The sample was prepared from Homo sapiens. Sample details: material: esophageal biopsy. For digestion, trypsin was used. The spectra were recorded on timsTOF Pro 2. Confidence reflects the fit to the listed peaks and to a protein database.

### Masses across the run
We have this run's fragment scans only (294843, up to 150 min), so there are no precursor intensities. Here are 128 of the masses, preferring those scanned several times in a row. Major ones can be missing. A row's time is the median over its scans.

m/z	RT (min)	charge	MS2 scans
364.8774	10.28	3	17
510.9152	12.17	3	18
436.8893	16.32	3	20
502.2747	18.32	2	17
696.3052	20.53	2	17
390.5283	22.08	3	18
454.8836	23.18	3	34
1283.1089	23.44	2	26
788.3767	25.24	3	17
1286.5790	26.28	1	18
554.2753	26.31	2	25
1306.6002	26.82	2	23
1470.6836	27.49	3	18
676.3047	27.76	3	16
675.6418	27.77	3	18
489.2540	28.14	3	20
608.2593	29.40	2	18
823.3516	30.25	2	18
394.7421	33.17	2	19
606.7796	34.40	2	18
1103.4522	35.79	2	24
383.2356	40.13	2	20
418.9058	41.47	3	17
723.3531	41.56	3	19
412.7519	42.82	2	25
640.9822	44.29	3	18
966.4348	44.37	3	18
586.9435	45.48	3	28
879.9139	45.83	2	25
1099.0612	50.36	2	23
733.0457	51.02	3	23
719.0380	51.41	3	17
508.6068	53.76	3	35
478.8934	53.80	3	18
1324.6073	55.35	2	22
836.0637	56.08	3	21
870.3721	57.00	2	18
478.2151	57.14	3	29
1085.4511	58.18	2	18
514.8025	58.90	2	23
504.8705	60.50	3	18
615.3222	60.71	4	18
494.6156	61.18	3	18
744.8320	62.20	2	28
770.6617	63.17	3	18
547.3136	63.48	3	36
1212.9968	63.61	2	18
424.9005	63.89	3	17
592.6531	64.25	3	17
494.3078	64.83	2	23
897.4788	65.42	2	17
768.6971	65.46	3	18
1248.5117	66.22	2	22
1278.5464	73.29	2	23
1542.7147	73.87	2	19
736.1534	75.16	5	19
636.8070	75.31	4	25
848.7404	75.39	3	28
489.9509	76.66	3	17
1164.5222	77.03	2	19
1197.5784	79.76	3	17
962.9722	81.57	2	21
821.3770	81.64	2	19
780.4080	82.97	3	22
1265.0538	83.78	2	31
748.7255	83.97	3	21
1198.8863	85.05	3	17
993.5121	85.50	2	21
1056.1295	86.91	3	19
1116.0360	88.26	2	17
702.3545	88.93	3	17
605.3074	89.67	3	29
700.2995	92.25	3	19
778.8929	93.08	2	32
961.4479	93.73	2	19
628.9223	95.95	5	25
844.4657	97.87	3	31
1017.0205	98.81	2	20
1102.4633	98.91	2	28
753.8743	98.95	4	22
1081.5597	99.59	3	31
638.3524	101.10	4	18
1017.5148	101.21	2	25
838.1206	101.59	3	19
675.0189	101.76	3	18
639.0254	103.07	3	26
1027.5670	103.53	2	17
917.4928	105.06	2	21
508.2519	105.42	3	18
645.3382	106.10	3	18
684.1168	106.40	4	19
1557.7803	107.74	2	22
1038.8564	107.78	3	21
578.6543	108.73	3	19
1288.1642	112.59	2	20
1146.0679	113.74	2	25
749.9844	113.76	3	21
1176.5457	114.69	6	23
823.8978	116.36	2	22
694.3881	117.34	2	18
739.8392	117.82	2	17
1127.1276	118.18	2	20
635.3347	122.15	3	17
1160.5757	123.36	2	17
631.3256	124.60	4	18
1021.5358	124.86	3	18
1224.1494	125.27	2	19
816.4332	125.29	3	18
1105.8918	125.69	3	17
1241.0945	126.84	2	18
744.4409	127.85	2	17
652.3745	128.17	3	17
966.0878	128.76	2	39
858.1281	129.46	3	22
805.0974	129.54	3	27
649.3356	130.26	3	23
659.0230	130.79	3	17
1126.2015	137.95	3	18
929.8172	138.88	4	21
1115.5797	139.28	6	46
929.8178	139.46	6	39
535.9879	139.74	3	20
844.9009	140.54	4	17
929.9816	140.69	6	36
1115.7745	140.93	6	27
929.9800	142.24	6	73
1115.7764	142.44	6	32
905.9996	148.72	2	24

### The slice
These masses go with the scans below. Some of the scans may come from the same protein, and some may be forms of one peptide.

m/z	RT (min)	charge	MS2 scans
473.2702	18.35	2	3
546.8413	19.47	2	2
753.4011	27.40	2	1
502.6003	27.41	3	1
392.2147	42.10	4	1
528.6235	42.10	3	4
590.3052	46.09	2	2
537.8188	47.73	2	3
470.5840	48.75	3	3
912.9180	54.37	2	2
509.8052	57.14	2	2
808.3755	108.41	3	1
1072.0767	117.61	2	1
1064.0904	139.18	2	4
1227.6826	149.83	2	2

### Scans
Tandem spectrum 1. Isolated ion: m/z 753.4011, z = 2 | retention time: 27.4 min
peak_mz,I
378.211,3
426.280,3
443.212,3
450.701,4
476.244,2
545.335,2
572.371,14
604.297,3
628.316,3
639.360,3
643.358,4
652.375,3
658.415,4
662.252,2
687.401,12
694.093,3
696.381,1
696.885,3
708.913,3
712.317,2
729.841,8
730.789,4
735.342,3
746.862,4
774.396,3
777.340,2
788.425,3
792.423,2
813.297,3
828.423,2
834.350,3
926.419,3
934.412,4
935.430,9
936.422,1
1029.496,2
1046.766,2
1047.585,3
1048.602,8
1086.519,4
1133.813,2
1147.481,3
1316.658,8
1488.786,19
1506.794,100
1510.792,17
Match: DSQKNFVDPVTKK (confidence 90%)
From: Desmoplakin (DSP, P15924)
Peak identities: y5+ at 572.371, y6+ at 687.401, y9+ at 1047.585, y11++ at 652.375, b8+ at 934.412, y11-H2O++ at 643.358

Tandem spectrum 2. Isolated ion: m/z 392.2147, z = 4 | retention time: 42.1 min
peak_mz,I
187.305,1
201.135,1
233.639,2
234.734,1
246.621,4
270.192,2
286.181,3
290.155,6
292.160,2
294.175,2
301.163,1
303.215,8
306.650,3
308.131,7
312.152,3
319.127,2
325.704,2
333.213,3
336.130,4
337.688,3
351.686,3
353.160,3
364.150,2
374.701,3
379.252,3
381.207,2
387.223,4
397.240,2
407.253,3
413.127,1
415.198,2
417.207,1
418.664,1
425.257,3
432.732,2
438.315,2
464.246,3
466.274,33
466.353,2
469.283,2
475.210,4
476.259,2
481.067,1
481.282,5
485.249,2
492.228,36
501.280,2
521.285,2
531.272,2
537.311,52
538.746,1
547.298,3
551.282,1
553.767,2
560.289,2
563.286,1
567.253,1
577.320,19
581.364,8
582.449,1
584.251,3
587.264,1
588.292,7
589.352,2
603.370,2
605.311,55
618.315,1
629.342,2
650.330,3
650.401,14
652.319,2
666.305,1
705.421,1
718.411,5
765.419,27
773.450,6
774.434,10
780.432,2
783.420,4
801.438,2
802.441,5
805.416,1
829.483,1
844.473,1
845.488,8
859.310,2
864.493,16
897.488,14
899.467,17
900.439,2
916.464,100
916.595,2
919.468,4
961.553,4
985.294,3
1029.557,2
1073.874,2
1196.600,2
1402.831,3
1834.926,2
Match: [-18.0106]-ESHRLPVDIAYKR (confidence 75%) or another sequence or form (confidence 25%)
From: Desmoplakin (DSP, P15924), if the peptide is right
Peak identities: y2+ at 303.215, y3+ at 466.274, y3++ at 233.639, y4+ at 537.311, y5+ at 650.401, y5++ at 325.704, y6+ at 765.419, y7+ at 864.493, y8+ at 961.553, y8++ at 481.282, b3+ at 336.130, b4+ at 492.228, b4++ at 246.621, b5+ at 605.311, b6++ at 351.686, b7+ at 801.438, b8+ at 916.464, b9+ at 1029.557, y6-NH3++ at 374.701, b4-NH3+ at 475.210, b5-NH3+ at 588.292, b7-H2O+ at 783.420, a3+ at 308.131, a5+ at 577.320, int. RL at 270.192, int. HRL at 407.253

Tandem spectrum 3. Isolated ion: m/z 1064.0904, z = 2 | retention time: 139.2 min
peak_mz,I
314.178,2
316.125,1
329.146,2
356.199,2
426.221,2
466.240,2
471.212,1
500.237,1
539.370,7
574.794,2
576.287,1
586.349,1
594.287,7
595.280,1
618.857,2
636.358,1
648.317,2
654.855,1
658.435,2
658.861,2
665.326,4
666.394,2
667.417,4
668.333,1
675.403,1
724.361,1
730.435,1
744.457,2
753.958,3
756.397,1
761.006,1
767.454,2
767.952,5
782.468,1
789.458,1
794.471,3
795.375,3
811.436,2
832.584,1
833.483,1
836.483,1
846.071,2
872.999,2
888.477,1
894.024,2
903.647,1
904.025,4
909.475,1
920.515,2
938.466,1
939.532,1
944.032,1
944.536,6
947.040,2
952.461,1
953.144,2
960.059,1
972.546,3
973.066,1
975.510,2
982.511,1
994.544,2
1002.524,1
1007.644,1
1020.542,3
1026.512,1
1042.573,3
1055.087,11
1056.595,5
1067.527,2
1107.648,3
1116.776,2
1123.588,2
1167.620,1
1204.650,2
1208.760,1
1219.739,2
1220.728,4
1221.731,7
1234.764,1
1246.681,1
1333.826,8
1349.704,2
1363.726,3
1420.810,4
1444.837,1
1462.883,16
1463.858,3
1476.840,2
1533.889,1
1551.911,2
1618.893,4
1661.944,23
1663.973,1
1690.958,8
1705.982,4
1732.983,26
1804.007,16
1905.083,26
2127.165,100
Match: IGLVRPGTALELLEAQAATGF (confidence 99%)
From: Desmoplakin (DSP, P15924)
Peak identities: y6+ at 594.287, y7+ at 665.326, y10+ at 1020.542, b5+ at 539.370, b11+ at 1107.648, b12+ at 1220.728, b13+ at 1333.826, b13++ at 667.417, b14+ at 1462.883, b15+ at 1533.889, b15++ at 767.454, b16+ at 1661.944, b17+ at 1732.983, b18+ at 1804.007, b19+ at 1905.083, y6-H2O+ at 576.287, y10-H2O+ at 1002.524, b14-H2O+ at 1444.837, b18-NH3++ at 894.024, b19-H2O++ at 944.032, b19-NH3++ at 944.536, b20-H2O++ at 972.546, precursor-H2O++ at 1055.087, int. EAQ at 329.146

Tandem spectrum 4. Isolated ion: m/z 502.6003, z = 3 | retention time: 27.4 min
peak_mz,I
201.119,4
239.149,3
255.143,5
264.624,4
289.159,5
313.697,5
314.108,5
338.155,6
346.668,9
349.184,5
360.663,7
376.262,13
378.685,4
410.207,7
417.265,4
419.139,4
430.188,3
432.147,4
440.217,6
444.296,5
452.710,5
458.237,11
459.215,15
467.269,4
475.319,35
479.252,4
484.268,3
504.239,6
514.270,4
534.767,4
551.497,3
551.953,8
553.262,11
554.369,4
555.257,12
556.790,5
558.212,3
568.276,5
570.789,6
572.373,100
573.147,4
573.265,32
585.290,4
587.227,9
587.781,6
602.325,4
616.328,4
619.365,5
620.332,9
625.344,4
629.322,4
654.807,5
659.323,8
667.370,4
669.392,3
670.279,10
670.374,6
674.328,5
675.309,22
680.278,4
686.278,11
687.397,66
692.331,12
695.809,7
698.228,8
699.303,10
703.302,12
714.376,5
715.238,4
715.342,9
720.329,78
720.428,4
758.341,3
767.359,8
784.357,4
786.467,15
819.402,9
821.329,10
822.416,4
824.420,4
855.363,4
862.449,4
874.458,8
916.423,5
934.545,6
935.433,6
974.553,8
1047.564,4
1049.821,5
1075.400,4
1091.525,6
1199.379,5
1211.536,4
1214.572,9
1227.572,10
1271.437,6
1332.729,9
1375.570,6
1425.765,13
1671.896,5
The same neutral mass as scan 1, at another charge and at about the same time. Shared peaks include scan 1's y5+, y6+ and y9+.
Match: DSQKNFVDPVTKK (confidence 99%)
From: Desmoplakin (DSP, P15924)
Peak identities: y3+ at 376.262, y4+ at 475.319, y5+ at 572.373, y6+ at 687.397, y7+ at 786.467, y8++ at 467.269, y9+ at 1047.564, b4+ at 459.215, b5+ at 573.265, b6+ at 720.329, b6++ at 360.663, b7+ at 819.402, b7++ at 410.207, y5-H2O+ at 554.369, y6-H2O+ at 669.392, y6-NH3+ at 670.374, b5-H2O+ at 555.257, b6-NH3+ at 703.302, b8-H2O+ at 916.423, b11-NH3+ at 1214.572, a6+ at 692.331

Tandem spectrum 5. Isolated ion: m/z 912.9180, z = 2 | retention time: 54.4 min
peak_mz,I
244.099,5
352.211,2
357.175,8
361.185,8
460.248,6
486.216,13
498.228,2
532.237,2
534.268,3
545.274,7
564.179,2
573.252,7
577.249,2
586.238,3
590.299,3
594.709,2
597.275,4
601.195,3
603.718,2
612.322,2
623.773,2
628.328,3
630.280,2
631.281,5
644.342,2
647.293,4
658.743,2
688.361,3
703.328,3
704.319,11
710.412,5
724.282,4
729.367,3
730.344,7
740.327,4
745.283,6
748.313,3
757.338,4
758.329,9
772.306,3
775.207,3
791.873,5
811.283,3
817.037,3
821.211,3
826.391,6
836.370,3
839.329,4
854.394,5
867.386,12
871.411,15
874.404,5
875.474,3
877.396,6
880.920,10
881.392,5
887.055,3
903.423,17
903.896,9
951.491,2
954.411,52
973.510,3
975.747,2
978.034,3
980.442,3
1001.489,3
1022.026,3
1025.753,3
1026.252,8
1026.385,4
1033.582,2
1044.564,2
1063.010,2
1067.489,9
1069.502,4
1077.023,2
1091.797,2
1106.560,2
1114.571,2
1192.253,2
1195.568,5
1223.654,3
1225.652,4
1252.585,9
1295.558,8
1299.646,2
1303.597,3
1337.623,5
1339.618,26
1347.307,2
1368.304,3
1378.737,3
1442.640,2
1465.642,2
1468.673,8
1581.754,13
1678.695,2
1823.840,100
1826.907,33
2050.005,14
Match: NELESGQISYDEVGER (confidence 99%)
From: Desmoplakin (DSP, P15924)
Peak identities: y3+ at 361.185, y4+ at 460.248, y6+ at 704.319, y7+ at 867.386, y8+ at 954.411, y9+ at 1067.489, y10+ at 1195.568, y11+ at 1252.585, y12+ at 1339.618, y13+ at 1468.673, y14+ at 1581.754, b3+ at 357.175, b4+ at 486.216, b5+ at 573.252, b6+ at 630.280, b7+ at 758.329, b8+ at 871.411, b7-H2O+ at 740.327, b8-NH3+ at 854.394, precursor-H2O++ at 903.896

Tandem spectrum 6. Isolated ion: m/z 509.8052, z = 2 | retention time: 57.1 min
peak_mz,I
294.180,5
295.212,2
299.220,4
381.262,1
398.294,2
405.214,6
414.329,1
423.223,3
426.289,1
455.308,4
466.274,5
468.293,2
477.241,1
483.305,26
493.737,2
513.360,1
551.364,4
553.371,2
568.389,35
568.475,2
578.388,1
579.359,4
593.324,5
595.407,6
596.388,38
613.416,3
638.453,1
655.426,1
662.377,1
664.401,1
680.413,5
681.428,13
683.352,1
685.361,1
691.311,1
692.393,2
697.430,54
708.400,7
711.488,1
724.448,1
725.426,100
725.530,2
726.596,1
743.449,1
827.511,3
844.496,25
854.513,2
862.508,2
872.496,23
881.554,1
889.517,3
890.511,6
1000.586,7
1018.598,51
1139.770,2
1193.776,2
Match: RGLVGIEFK (confidence 99%)
From: Desmoplakin (DSP, P15924)
Peak identities: y2+ at 294.180, y3+ at 423.223, y5+ at 593.324, y6+ at 692.393, y8+ at 862.508, b4+ at 426.289, b5+ at 483.305, b6+ at 596.388, b7+ at 725.426, b8+ at 872.496, y3-H2O+ at 405.214, y8-H2O+ at 844.496, b5-NH3+ at 466.274, b6-H2O+ at 578.388, b6-NH3+ at 579.359, b7-NH3+ at 708.400, a3+ at 299.220, a5+ at 455.308, a6+ at 568.389, a7+ at 697.430, precursor+ at 1018.598

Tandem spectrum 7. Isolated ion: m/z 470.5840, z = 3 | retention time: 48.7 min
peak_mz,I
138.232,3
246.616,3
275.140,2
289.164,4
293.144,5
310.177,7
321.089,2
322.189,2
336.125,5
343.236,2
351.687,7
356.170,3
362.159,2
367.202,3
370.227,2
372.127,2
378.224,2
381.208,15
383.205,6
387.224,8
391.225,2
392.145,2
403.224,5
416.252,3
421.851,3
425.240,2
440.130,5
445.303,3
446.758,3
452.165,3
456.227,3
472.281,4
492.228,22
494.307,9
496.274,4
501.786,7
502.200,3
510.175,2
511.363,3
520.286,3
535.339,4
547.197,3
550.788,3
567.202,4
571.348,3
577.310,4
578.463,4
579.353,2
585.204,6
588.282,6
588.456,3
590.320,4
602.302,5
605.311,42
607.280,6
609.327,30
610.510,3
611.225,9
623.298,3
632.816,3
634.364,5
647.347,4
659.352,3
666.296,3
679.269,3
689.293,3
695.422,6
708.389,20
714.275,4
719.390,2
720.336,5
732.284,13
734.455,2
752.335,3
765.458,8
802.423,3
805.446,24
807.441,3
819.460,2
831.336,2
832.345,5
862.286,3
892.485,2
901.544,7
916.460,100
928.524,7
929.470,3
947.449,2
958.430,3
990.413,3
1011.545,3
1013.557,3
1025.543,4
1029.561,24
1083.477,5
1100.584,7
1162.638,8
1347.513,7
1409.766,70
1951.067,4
Match: [-18.0106]-ESHRLPVDIAYK (confidence 75%) or another sequence or form (confidence 25%)
From: Desmoplakin (DSP, P15924), if the peptide is right
Peak identities: y2+ at 310.177, y3+ at 381.208, y4+ at 494.307, y5+ at 609.327, y6+ at 708.389, y7+ at 805.446, y7++ at 403.224, b3+ at 336.125, b4+ at 492.228, b4++ at 246.616, b5+ at 605.311, b6++ at 351.687, b8+ at 916.460, b9+ at 1029.561, b10+ at 1100.584, b10++ at 550.788, y2-NH3+ at 293.144, b5-NH3+ at 588.282, b9-H2O+ at 1011.545, int. LPVD at 425.240, int. PVDIA at 496.274

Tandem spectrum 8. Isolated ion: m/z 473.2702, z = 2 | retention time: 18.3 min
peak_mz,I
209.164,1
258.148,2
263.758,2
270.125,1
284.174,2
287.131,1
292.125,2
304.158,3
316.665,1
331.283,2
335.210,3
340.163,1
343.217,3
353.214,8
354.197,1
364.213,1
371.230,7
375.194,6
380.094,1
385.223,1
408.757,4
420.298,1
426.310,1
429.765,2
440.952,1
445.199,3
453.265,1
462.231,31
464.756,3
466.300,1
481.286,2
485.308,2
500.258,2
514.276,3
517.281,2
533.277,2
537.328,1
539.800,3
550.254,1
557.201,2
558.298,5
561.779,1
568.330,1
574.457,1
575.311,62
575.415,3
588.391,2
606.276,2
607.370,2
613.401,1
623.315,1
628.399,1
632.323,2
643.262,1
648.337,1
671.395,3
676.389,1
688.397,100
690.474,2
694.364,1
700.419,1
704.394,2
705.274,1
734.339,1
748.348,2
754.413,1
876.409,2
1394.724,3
Match: EKLLSAER (confidence 99%)
From: Desmoplakin (DSP, P15924) (or a close relative)
Peak identities: y2+ at 304.158, y3+ at 375.194, y4+ at 462.231, y5+ at 575.311, y6+ at 688.397, y7++ at 408.757, b2+ at 258.148, b3+ at 371.230, y2-NH3+ at 287.131, y4-NH3+ at 445.199, y5-NH3+ at 558.298, b3-H2O+ at 353.214, b3-NH3+ at 354.197, b4-H2O+ at 466.300, b7-NH3+ at 754.413, precursor-NH3++ at 464.756

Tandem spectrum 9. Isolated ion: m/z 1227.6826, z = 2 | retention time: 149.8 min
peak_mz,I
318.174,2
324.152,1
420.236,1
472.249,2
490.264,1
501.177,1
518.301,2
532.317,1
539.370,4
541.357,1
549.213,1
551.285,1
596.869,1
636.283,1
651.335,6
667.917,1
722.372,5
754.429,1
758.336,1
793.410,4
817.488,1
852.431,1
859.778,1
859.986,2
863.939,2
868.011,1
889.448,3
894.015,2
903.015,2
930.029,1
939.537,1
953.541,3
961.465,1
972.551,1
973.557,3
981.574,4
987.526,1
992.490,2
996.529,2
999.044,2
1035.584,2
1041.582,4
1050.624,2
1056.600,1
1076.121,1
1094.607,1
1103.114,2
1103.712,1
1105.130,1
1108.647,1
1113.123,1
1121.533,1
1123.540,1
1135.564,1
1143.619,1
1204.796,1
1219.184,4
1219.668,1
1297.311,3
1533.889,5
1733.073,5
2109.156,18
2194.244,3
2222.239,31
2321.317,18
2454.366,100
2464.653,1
Against scan 3, this peptide measures about 327.18 Da heavier. Shared peaks include that scan's b5+ and b15+. Moved by the same mass: that scan's y7+ to 992.490 (y10+ here).
Match: IGLVRPGTALELLEAQAATGFIVD (confidence 90%)
From: Desmoplakin (DSP, P15924)
Peak identities: y6+ at 651.335, y7+ at 722.372, y8+ at 793.410, y10+ at 992.490, y11+ at 1121.533, b5+ at 539.370, b15+ at 1533.889, b20++ at 981.574, b21+ at 2109.156, b22+ at 2222.239, b23+ at 2321.317, b18-NH3++ at 894.015, b20-H2O++ at 972.551, b22-NH3++ at 1103.114, a22+ at 2194.244, precursor-NH3++ at 1219.184, precursor+ at 2454.366

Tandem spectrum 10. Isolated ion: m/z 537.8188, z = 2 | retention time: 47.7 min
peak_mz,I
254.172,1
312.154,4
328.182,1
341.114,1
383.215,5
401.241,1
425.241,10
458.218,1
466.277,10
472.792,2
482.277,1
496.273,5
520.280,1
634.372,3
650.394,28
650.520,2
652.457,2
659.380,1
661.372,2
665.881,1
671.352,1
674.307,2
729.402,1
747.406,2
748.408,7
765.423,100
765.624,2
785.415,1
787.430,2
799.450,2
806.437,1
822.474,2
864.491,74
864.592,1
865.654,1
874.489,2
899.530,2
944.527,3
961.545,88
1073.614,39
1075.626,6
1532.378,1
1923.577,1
Match: LPVDIAYKR (confidence 99%)
From: Desmoplakin (DSP, P15924)
Peak identities: y3+ at 466.277, y5+ at 650.394, y6+ at 765.423, y6++ at 383.215, y7+ at 864.491, y8+ at 961.545, b4+ at 425.241, y4-NH3+ at 520.280, y6-H2O+ at 747.406, y8-NH3+ at 944.527, int. PVD at 312.154, int. PVDIA at 496.273

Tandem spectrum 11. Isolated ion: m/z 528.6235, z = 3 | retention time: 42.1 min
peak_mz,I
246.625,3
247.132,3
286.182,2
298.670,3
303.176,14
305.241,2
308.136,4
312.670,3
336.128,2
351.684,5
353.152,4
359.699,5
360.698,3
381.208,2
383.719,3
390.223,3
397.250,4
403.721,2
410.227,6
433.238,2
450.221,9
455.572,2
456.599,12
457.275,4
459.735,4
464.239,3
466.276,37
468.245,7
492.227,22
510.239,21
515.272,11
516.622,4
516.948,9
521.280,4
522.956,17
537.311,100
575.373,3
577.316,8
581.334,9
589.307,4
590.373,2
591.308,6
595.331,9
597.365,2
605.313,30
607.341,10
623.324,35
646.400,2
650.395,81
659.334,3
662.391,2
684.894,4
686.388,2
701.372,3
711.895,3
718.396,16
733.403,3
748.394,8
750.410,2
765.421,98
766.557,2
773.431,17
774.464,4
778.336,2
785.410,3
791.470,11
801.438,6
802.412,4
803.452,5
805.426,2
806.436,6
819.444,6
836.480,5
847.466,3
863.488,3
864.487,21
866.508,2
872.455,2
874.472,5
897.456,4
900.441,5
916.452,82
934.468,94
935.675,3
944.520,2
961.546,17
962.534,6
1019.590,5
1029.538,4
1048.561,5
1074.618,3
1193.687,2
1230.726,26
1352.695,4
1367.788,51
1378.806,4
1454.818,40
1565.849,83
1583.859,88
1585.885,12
Relative to scan 10, the neutral mass is about 509.23 Da heavier. Recurring here: that scan's y3+, y5+, y6+, y7+ and y8+. Moved by the same mass: scan 10's b4+ to 934.468 (b8+ here).
Match: ESHRLPVDIAYKR (confidence 99%)
From: Desmoplakin (DSP, P15924)
Peak identities: y3+ at 466.276, y4+ at 537.311, y5+ at 650.395, y6+ at 765.421, y7+ at 864.487, y8+ at 961.546, y9+ at 1074.618, y10+ at 1230.726, y11+ at 1367.788, y11+++ at 456.599, y12+ at 1454.818, b4+ at 510.239, b5+ at 623.324, b7+ at 819.444, b7++ at 410.227, b8+ at 934.468, y2-NH3+ at 286.182, y6-NH3+ at 748.394, y7-NH3+ at 847.466, y8-NH3+ at 944.520, b3-H2O+ at 336.128, b4-H2O+ at 492.227, b5-H2O+ at 605.313, b6-H2O++ at 351.684, b7-H2O+ at 801.438, b7-NH3+ at 802.412, b8-H2O+ at 916.452, b9-H2O+ at 1029.538, b9-H2O++ at 515.272, a5+ at 595.331, precursor-NH3+++ at 522.956, precursor+ at 1583.859, int. PVDIAY at 659.334

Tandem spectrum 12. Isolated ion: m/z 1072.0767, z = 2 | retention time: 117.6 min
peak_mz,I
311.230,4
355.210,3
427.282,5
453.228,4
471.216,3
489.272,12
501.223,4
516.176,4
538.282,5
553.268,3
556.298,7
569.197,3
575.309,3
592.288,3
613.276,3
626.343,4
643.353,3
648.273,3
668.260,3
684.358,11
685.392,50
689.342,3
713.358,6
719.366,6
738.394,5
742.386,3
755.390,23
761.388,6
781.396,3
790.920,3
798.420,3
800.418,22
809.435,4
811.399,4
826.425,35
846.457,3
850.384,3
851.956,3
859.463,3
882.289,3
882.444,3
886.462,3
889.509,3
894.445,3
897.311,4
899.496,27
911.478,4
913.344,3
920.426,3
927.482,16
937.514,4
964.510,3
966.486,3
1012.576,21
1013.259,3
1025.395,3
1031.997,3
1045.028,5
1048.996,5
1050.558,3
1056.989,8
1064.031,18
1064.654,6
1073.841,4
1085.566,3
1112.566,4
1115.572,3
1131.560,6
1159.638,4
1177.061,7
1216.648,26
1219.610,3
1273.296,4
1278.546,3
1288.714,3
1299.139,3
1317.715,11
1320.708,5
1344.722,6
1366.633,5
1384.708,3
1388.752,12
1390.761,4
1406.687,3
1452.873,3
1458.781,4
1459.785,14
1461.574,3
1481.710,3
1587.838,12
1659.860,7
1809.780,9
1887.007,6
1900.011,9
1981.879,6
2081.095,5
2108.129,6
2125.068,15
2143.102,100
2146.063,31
Match: ELLEAQAATGFIVDPVSNLR (confidence 98%)
From: Desmoplakin (DSP, P15924)
Peak identities: y4+ at 489.272, y6+ at 685.392, y7+ at 800.418, y8+ at 899.496, y9+ at 1012.576, y10+ at 1159.638, y11+ at 1216.648, y12+ at 1317.715, y13+ at 1388.752, y14+ at 1459.785, y15+ at 1587.838, b5+ at 556.298, b6+ at 684.358, b7+ at 755.390, b8+ at 826.425, b9+ at 927.482, b11+ at 1131.560, b5-H2O+ at 538.282, b10-H2O+ at 966.486

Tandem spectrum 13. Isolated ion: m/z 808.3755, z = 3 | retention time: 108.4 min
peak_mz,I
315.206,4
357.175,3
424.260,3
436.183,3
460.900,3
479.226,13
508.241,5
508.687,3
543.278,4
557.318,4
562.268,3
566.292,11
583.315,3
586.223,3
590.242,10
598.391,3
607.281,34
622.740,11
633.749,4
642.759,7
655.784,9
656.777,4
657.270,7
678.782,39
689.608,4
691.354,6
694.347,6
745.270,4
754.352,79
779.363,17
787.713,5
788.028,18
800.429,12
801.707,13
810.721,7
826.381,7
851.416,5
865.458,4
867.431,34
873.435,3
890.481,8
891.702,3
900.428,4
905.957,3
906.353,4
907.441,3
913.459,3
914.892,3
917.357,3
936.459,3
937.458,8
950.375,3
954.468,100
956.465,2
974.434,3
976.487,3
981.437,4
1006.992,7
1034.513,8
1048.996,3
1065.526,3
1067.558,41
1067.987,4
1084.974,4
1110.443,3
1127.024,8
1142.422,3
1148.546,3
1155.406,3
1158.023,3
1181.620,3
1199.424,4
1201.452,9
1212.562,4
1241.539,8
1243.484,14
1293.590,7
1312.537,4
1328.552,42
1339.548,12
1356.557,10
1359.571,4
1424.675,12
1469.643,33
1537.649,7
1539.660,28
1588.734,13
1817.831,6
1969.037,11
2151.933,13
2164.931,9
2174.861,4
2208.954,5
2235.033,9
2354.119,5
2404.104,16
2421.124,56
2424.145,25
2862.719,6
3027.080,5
Match: AVTGYNDPETGNIISLFQAM[+15.9949]NK with an aluminium ion in place of three protons (+23.958 Da) (unlocalised) (confidence 90%)
From: Desmoplakin (DSP, P15924)
Peak identities: y4+ at 479.226, y5+ at 607.281, y6+ at 754.352, y7+ at 867.431, y8+ at 954.468, y9+ at 1067.558, y16+ at 1817.831, y19+ at 2151.933, y20++ at 1127.024, b7+ at 745.270, b12+ at 1243.484, b13+ at 1356.557, b14+ at 1469.643, y8-H2O+ at 936.459, y8-NH3+ at 937.458, y16-H2O++ at 900.428, y19-NH3++ at 1067.987, y20-H2O+ at 2235.033, b13-NH3+ at 1339.548, b15-NH3+ at 1539.660, int. TGYN at 436.183

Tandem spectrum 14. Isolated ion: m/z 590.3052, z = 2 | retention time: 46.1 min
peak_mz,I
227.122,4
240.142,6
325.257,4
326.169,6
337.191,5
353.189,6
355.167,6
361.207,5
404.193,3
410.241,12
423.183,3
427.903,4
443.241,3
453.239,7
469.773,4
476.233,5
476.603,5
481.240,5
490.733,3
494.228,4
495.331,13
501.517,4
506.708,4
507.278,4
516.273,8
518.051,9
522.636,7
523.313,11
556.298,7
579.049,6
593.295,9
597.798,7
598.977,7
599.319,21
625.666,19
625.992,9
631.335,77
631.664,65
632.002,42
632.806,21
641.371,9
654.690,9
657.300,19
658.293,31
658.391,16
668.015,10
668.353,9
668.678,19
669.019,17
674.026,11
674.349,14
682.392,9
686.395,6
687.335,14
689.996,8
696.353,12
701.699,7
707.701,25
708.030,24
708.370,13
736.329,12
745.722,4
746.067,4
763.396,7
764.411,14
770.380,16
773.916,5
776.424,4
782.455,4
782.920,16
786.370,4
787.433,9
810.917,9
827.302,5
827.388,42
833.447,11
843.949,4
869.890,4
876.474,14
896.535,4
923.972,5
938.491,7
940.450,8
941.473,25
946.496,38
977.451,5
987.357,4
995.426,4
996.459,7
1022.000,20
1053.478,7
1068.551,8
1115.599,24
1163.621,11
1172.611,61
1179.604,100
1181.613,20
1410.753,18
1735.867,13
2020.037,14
Match: [-17.0265]-QKLGIYEAM[+15.9949]K (confidence 90%)
From: Desmoplakin (DSP, P15924)
Peak identities: y4+ at 494.228, y5+ at 657.300, y6+ at 770.380, y7+ at 827.388, b4+ at 410.241, b6+ at 686.395, y5-CH4SO+ at 593.295, a6+ at 658.391

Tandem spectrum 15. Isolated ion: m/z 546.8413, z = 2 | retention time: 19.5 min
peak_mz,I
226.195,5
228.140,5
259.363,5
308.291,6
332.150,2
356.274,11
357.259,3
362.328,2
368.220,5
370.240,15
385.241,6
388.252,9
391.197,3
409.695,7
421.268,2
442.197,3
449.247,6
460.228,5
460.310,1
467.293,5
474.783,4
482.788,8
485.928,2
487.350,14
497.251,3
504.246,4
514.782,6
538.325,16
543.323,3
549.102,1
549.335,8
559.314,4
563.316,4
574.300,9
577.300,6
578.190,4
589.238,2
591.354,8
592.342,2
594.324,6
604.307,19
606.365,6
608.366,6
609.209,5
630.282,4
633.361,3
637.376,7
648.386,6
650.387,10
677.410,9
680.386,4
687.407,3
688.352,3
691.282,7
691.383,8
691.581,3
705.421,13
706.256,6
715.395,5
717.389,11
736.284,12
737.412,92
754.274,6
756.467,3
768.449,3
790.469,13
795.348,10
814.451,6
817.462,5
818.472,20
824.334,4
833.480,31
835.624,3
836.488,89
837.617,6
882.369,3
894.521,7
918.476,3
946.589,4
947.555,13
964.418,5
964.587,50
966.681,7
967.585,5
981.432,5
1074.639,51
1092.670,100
Match: KKVSYVQLK (confidence 99%)
From: Desmoplakin (DSP, P15924)
Peak identities: y3+ at 388.252, y5+ at 650.387, y6+ at 737.412, y7+ at 836.488, y8+ at 964.587, y8++ at 482.788, b5+ at 606.365, b6+ at 705.421, b7+ at 833.480, b8+ at 946.589, y3-H2O+ at 370.240, y5-NH3+ at 633.361, y7-H2O+ at 818.472, y8-NH3+ at 947.555, b6-H2O+ at 687.407, precursor-NH3++ at 538.325, precursor+ at 1092.670, int. YVQ at 391.197

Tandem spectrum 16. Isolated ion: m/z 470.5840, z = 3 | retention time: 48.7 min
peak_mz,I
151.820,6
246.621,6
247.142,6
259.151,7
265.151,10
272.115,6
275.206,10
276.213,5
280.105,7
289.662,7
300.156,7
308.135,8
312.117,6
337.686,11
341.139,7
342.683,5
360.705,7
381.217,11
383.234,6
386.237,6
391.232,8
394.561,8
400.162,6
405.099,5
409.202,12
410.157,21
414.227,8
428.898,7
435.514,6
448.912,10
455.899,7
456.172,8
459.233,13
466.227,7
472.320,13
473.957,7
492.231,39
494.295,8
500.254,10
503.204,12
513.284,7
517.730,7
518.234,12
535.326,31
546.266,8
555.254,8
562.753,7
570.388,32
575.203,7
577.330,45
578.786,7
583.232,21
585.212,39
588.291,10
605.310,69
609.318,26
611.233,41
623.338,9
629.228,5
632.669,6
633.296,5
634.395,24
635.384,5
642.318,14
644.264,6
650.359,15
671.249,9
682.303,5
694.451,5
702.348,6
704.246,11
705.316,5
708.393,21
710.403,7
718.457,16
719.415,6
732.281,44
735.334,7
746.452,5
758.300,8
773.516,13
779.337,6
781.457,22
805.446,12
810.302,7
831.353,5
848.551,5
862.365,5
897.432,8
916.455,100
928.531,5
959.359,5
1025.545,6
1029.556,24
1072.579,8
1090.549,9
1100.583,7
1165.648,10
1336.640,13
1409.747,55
Match: [-18.0106]-ESHRLPVDIAYK (confidence 65%) or another sequence or form (confidence 35%)
From: Desmoplakin (DSP, P15924), if the peptide is right
Peak identities: y3+ at 381.217, y4+ at 494.295, y5+ at 609.318, y6+ at 708.393, y7+ at 805.446, b4+ at 492.231, b4++ at 246.621, b5+ at 605.310, b8+ at 916.455, b9+ at 1029.556, b10+ at 1100.583, b5-NH3+ at 588.291, b6-H2O++ at 342.683, a3+ at 308.135, precursor+ at 1409.747, int. DIA at 300.156

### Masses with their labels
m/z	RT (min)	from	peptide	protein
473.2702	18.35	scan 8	EKLLSAER	DSP (or a close relative)
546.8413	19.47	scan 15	KKVSYVQLK	DSP
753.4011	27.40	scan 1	DSQKNFVDPVTKK	DSP
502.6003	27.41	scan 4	DSQKNFVDPVTKK	DSP
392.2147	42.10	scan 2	[-18.0106]-ESHRLPVDIAYKR (uncertain)	DSP, if the peptide is right
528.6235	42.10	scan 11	ESHRLPVDIAYKR	DSP
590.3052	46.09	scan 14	[-17.0265]-QKLGIYEAM[+15.9949]K	DSP
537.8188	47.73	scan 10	LPVDIAYKR	DSP
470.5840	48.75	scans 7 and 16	[-18.0106]-ESHRLPVDIAYK (uncertain)	DSP, if the peptide is right
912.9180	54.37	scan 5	NELESGQISYDEVGER	DSP
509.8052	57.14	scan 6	RGLVGIEFK	DSP
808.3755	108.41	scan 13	AVTGYNDPETGNIISLFQAM[+15.9949]NK, carrying an aluminium ion in place of three protons (+23.958 Da) at an undetermined site	DSP
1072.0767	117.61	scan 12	ELLEAQAATGFIVDPVSNLR	DSP
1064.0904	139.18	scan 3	IGLVRPGTALELLEAQAATGF	DSP
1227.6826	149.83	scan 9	IGLVRPGTALELLEAQAATGFIVD	DSP

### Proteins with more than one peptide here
- Scans 1, 3, 4, 5, 6, 8, 9, 10, 11, 12, 13, 14 and 15: 12 peptides of Desmoplakin (DSP, P15924). These scans cover residues 2167-2187, 2234-2249, 2270-2309, 2318-2356 and 2382-2394 of its 2871 residues. 1 of the peptides could also come from a close relative. Scans 2, 7 and 16 may belong here too.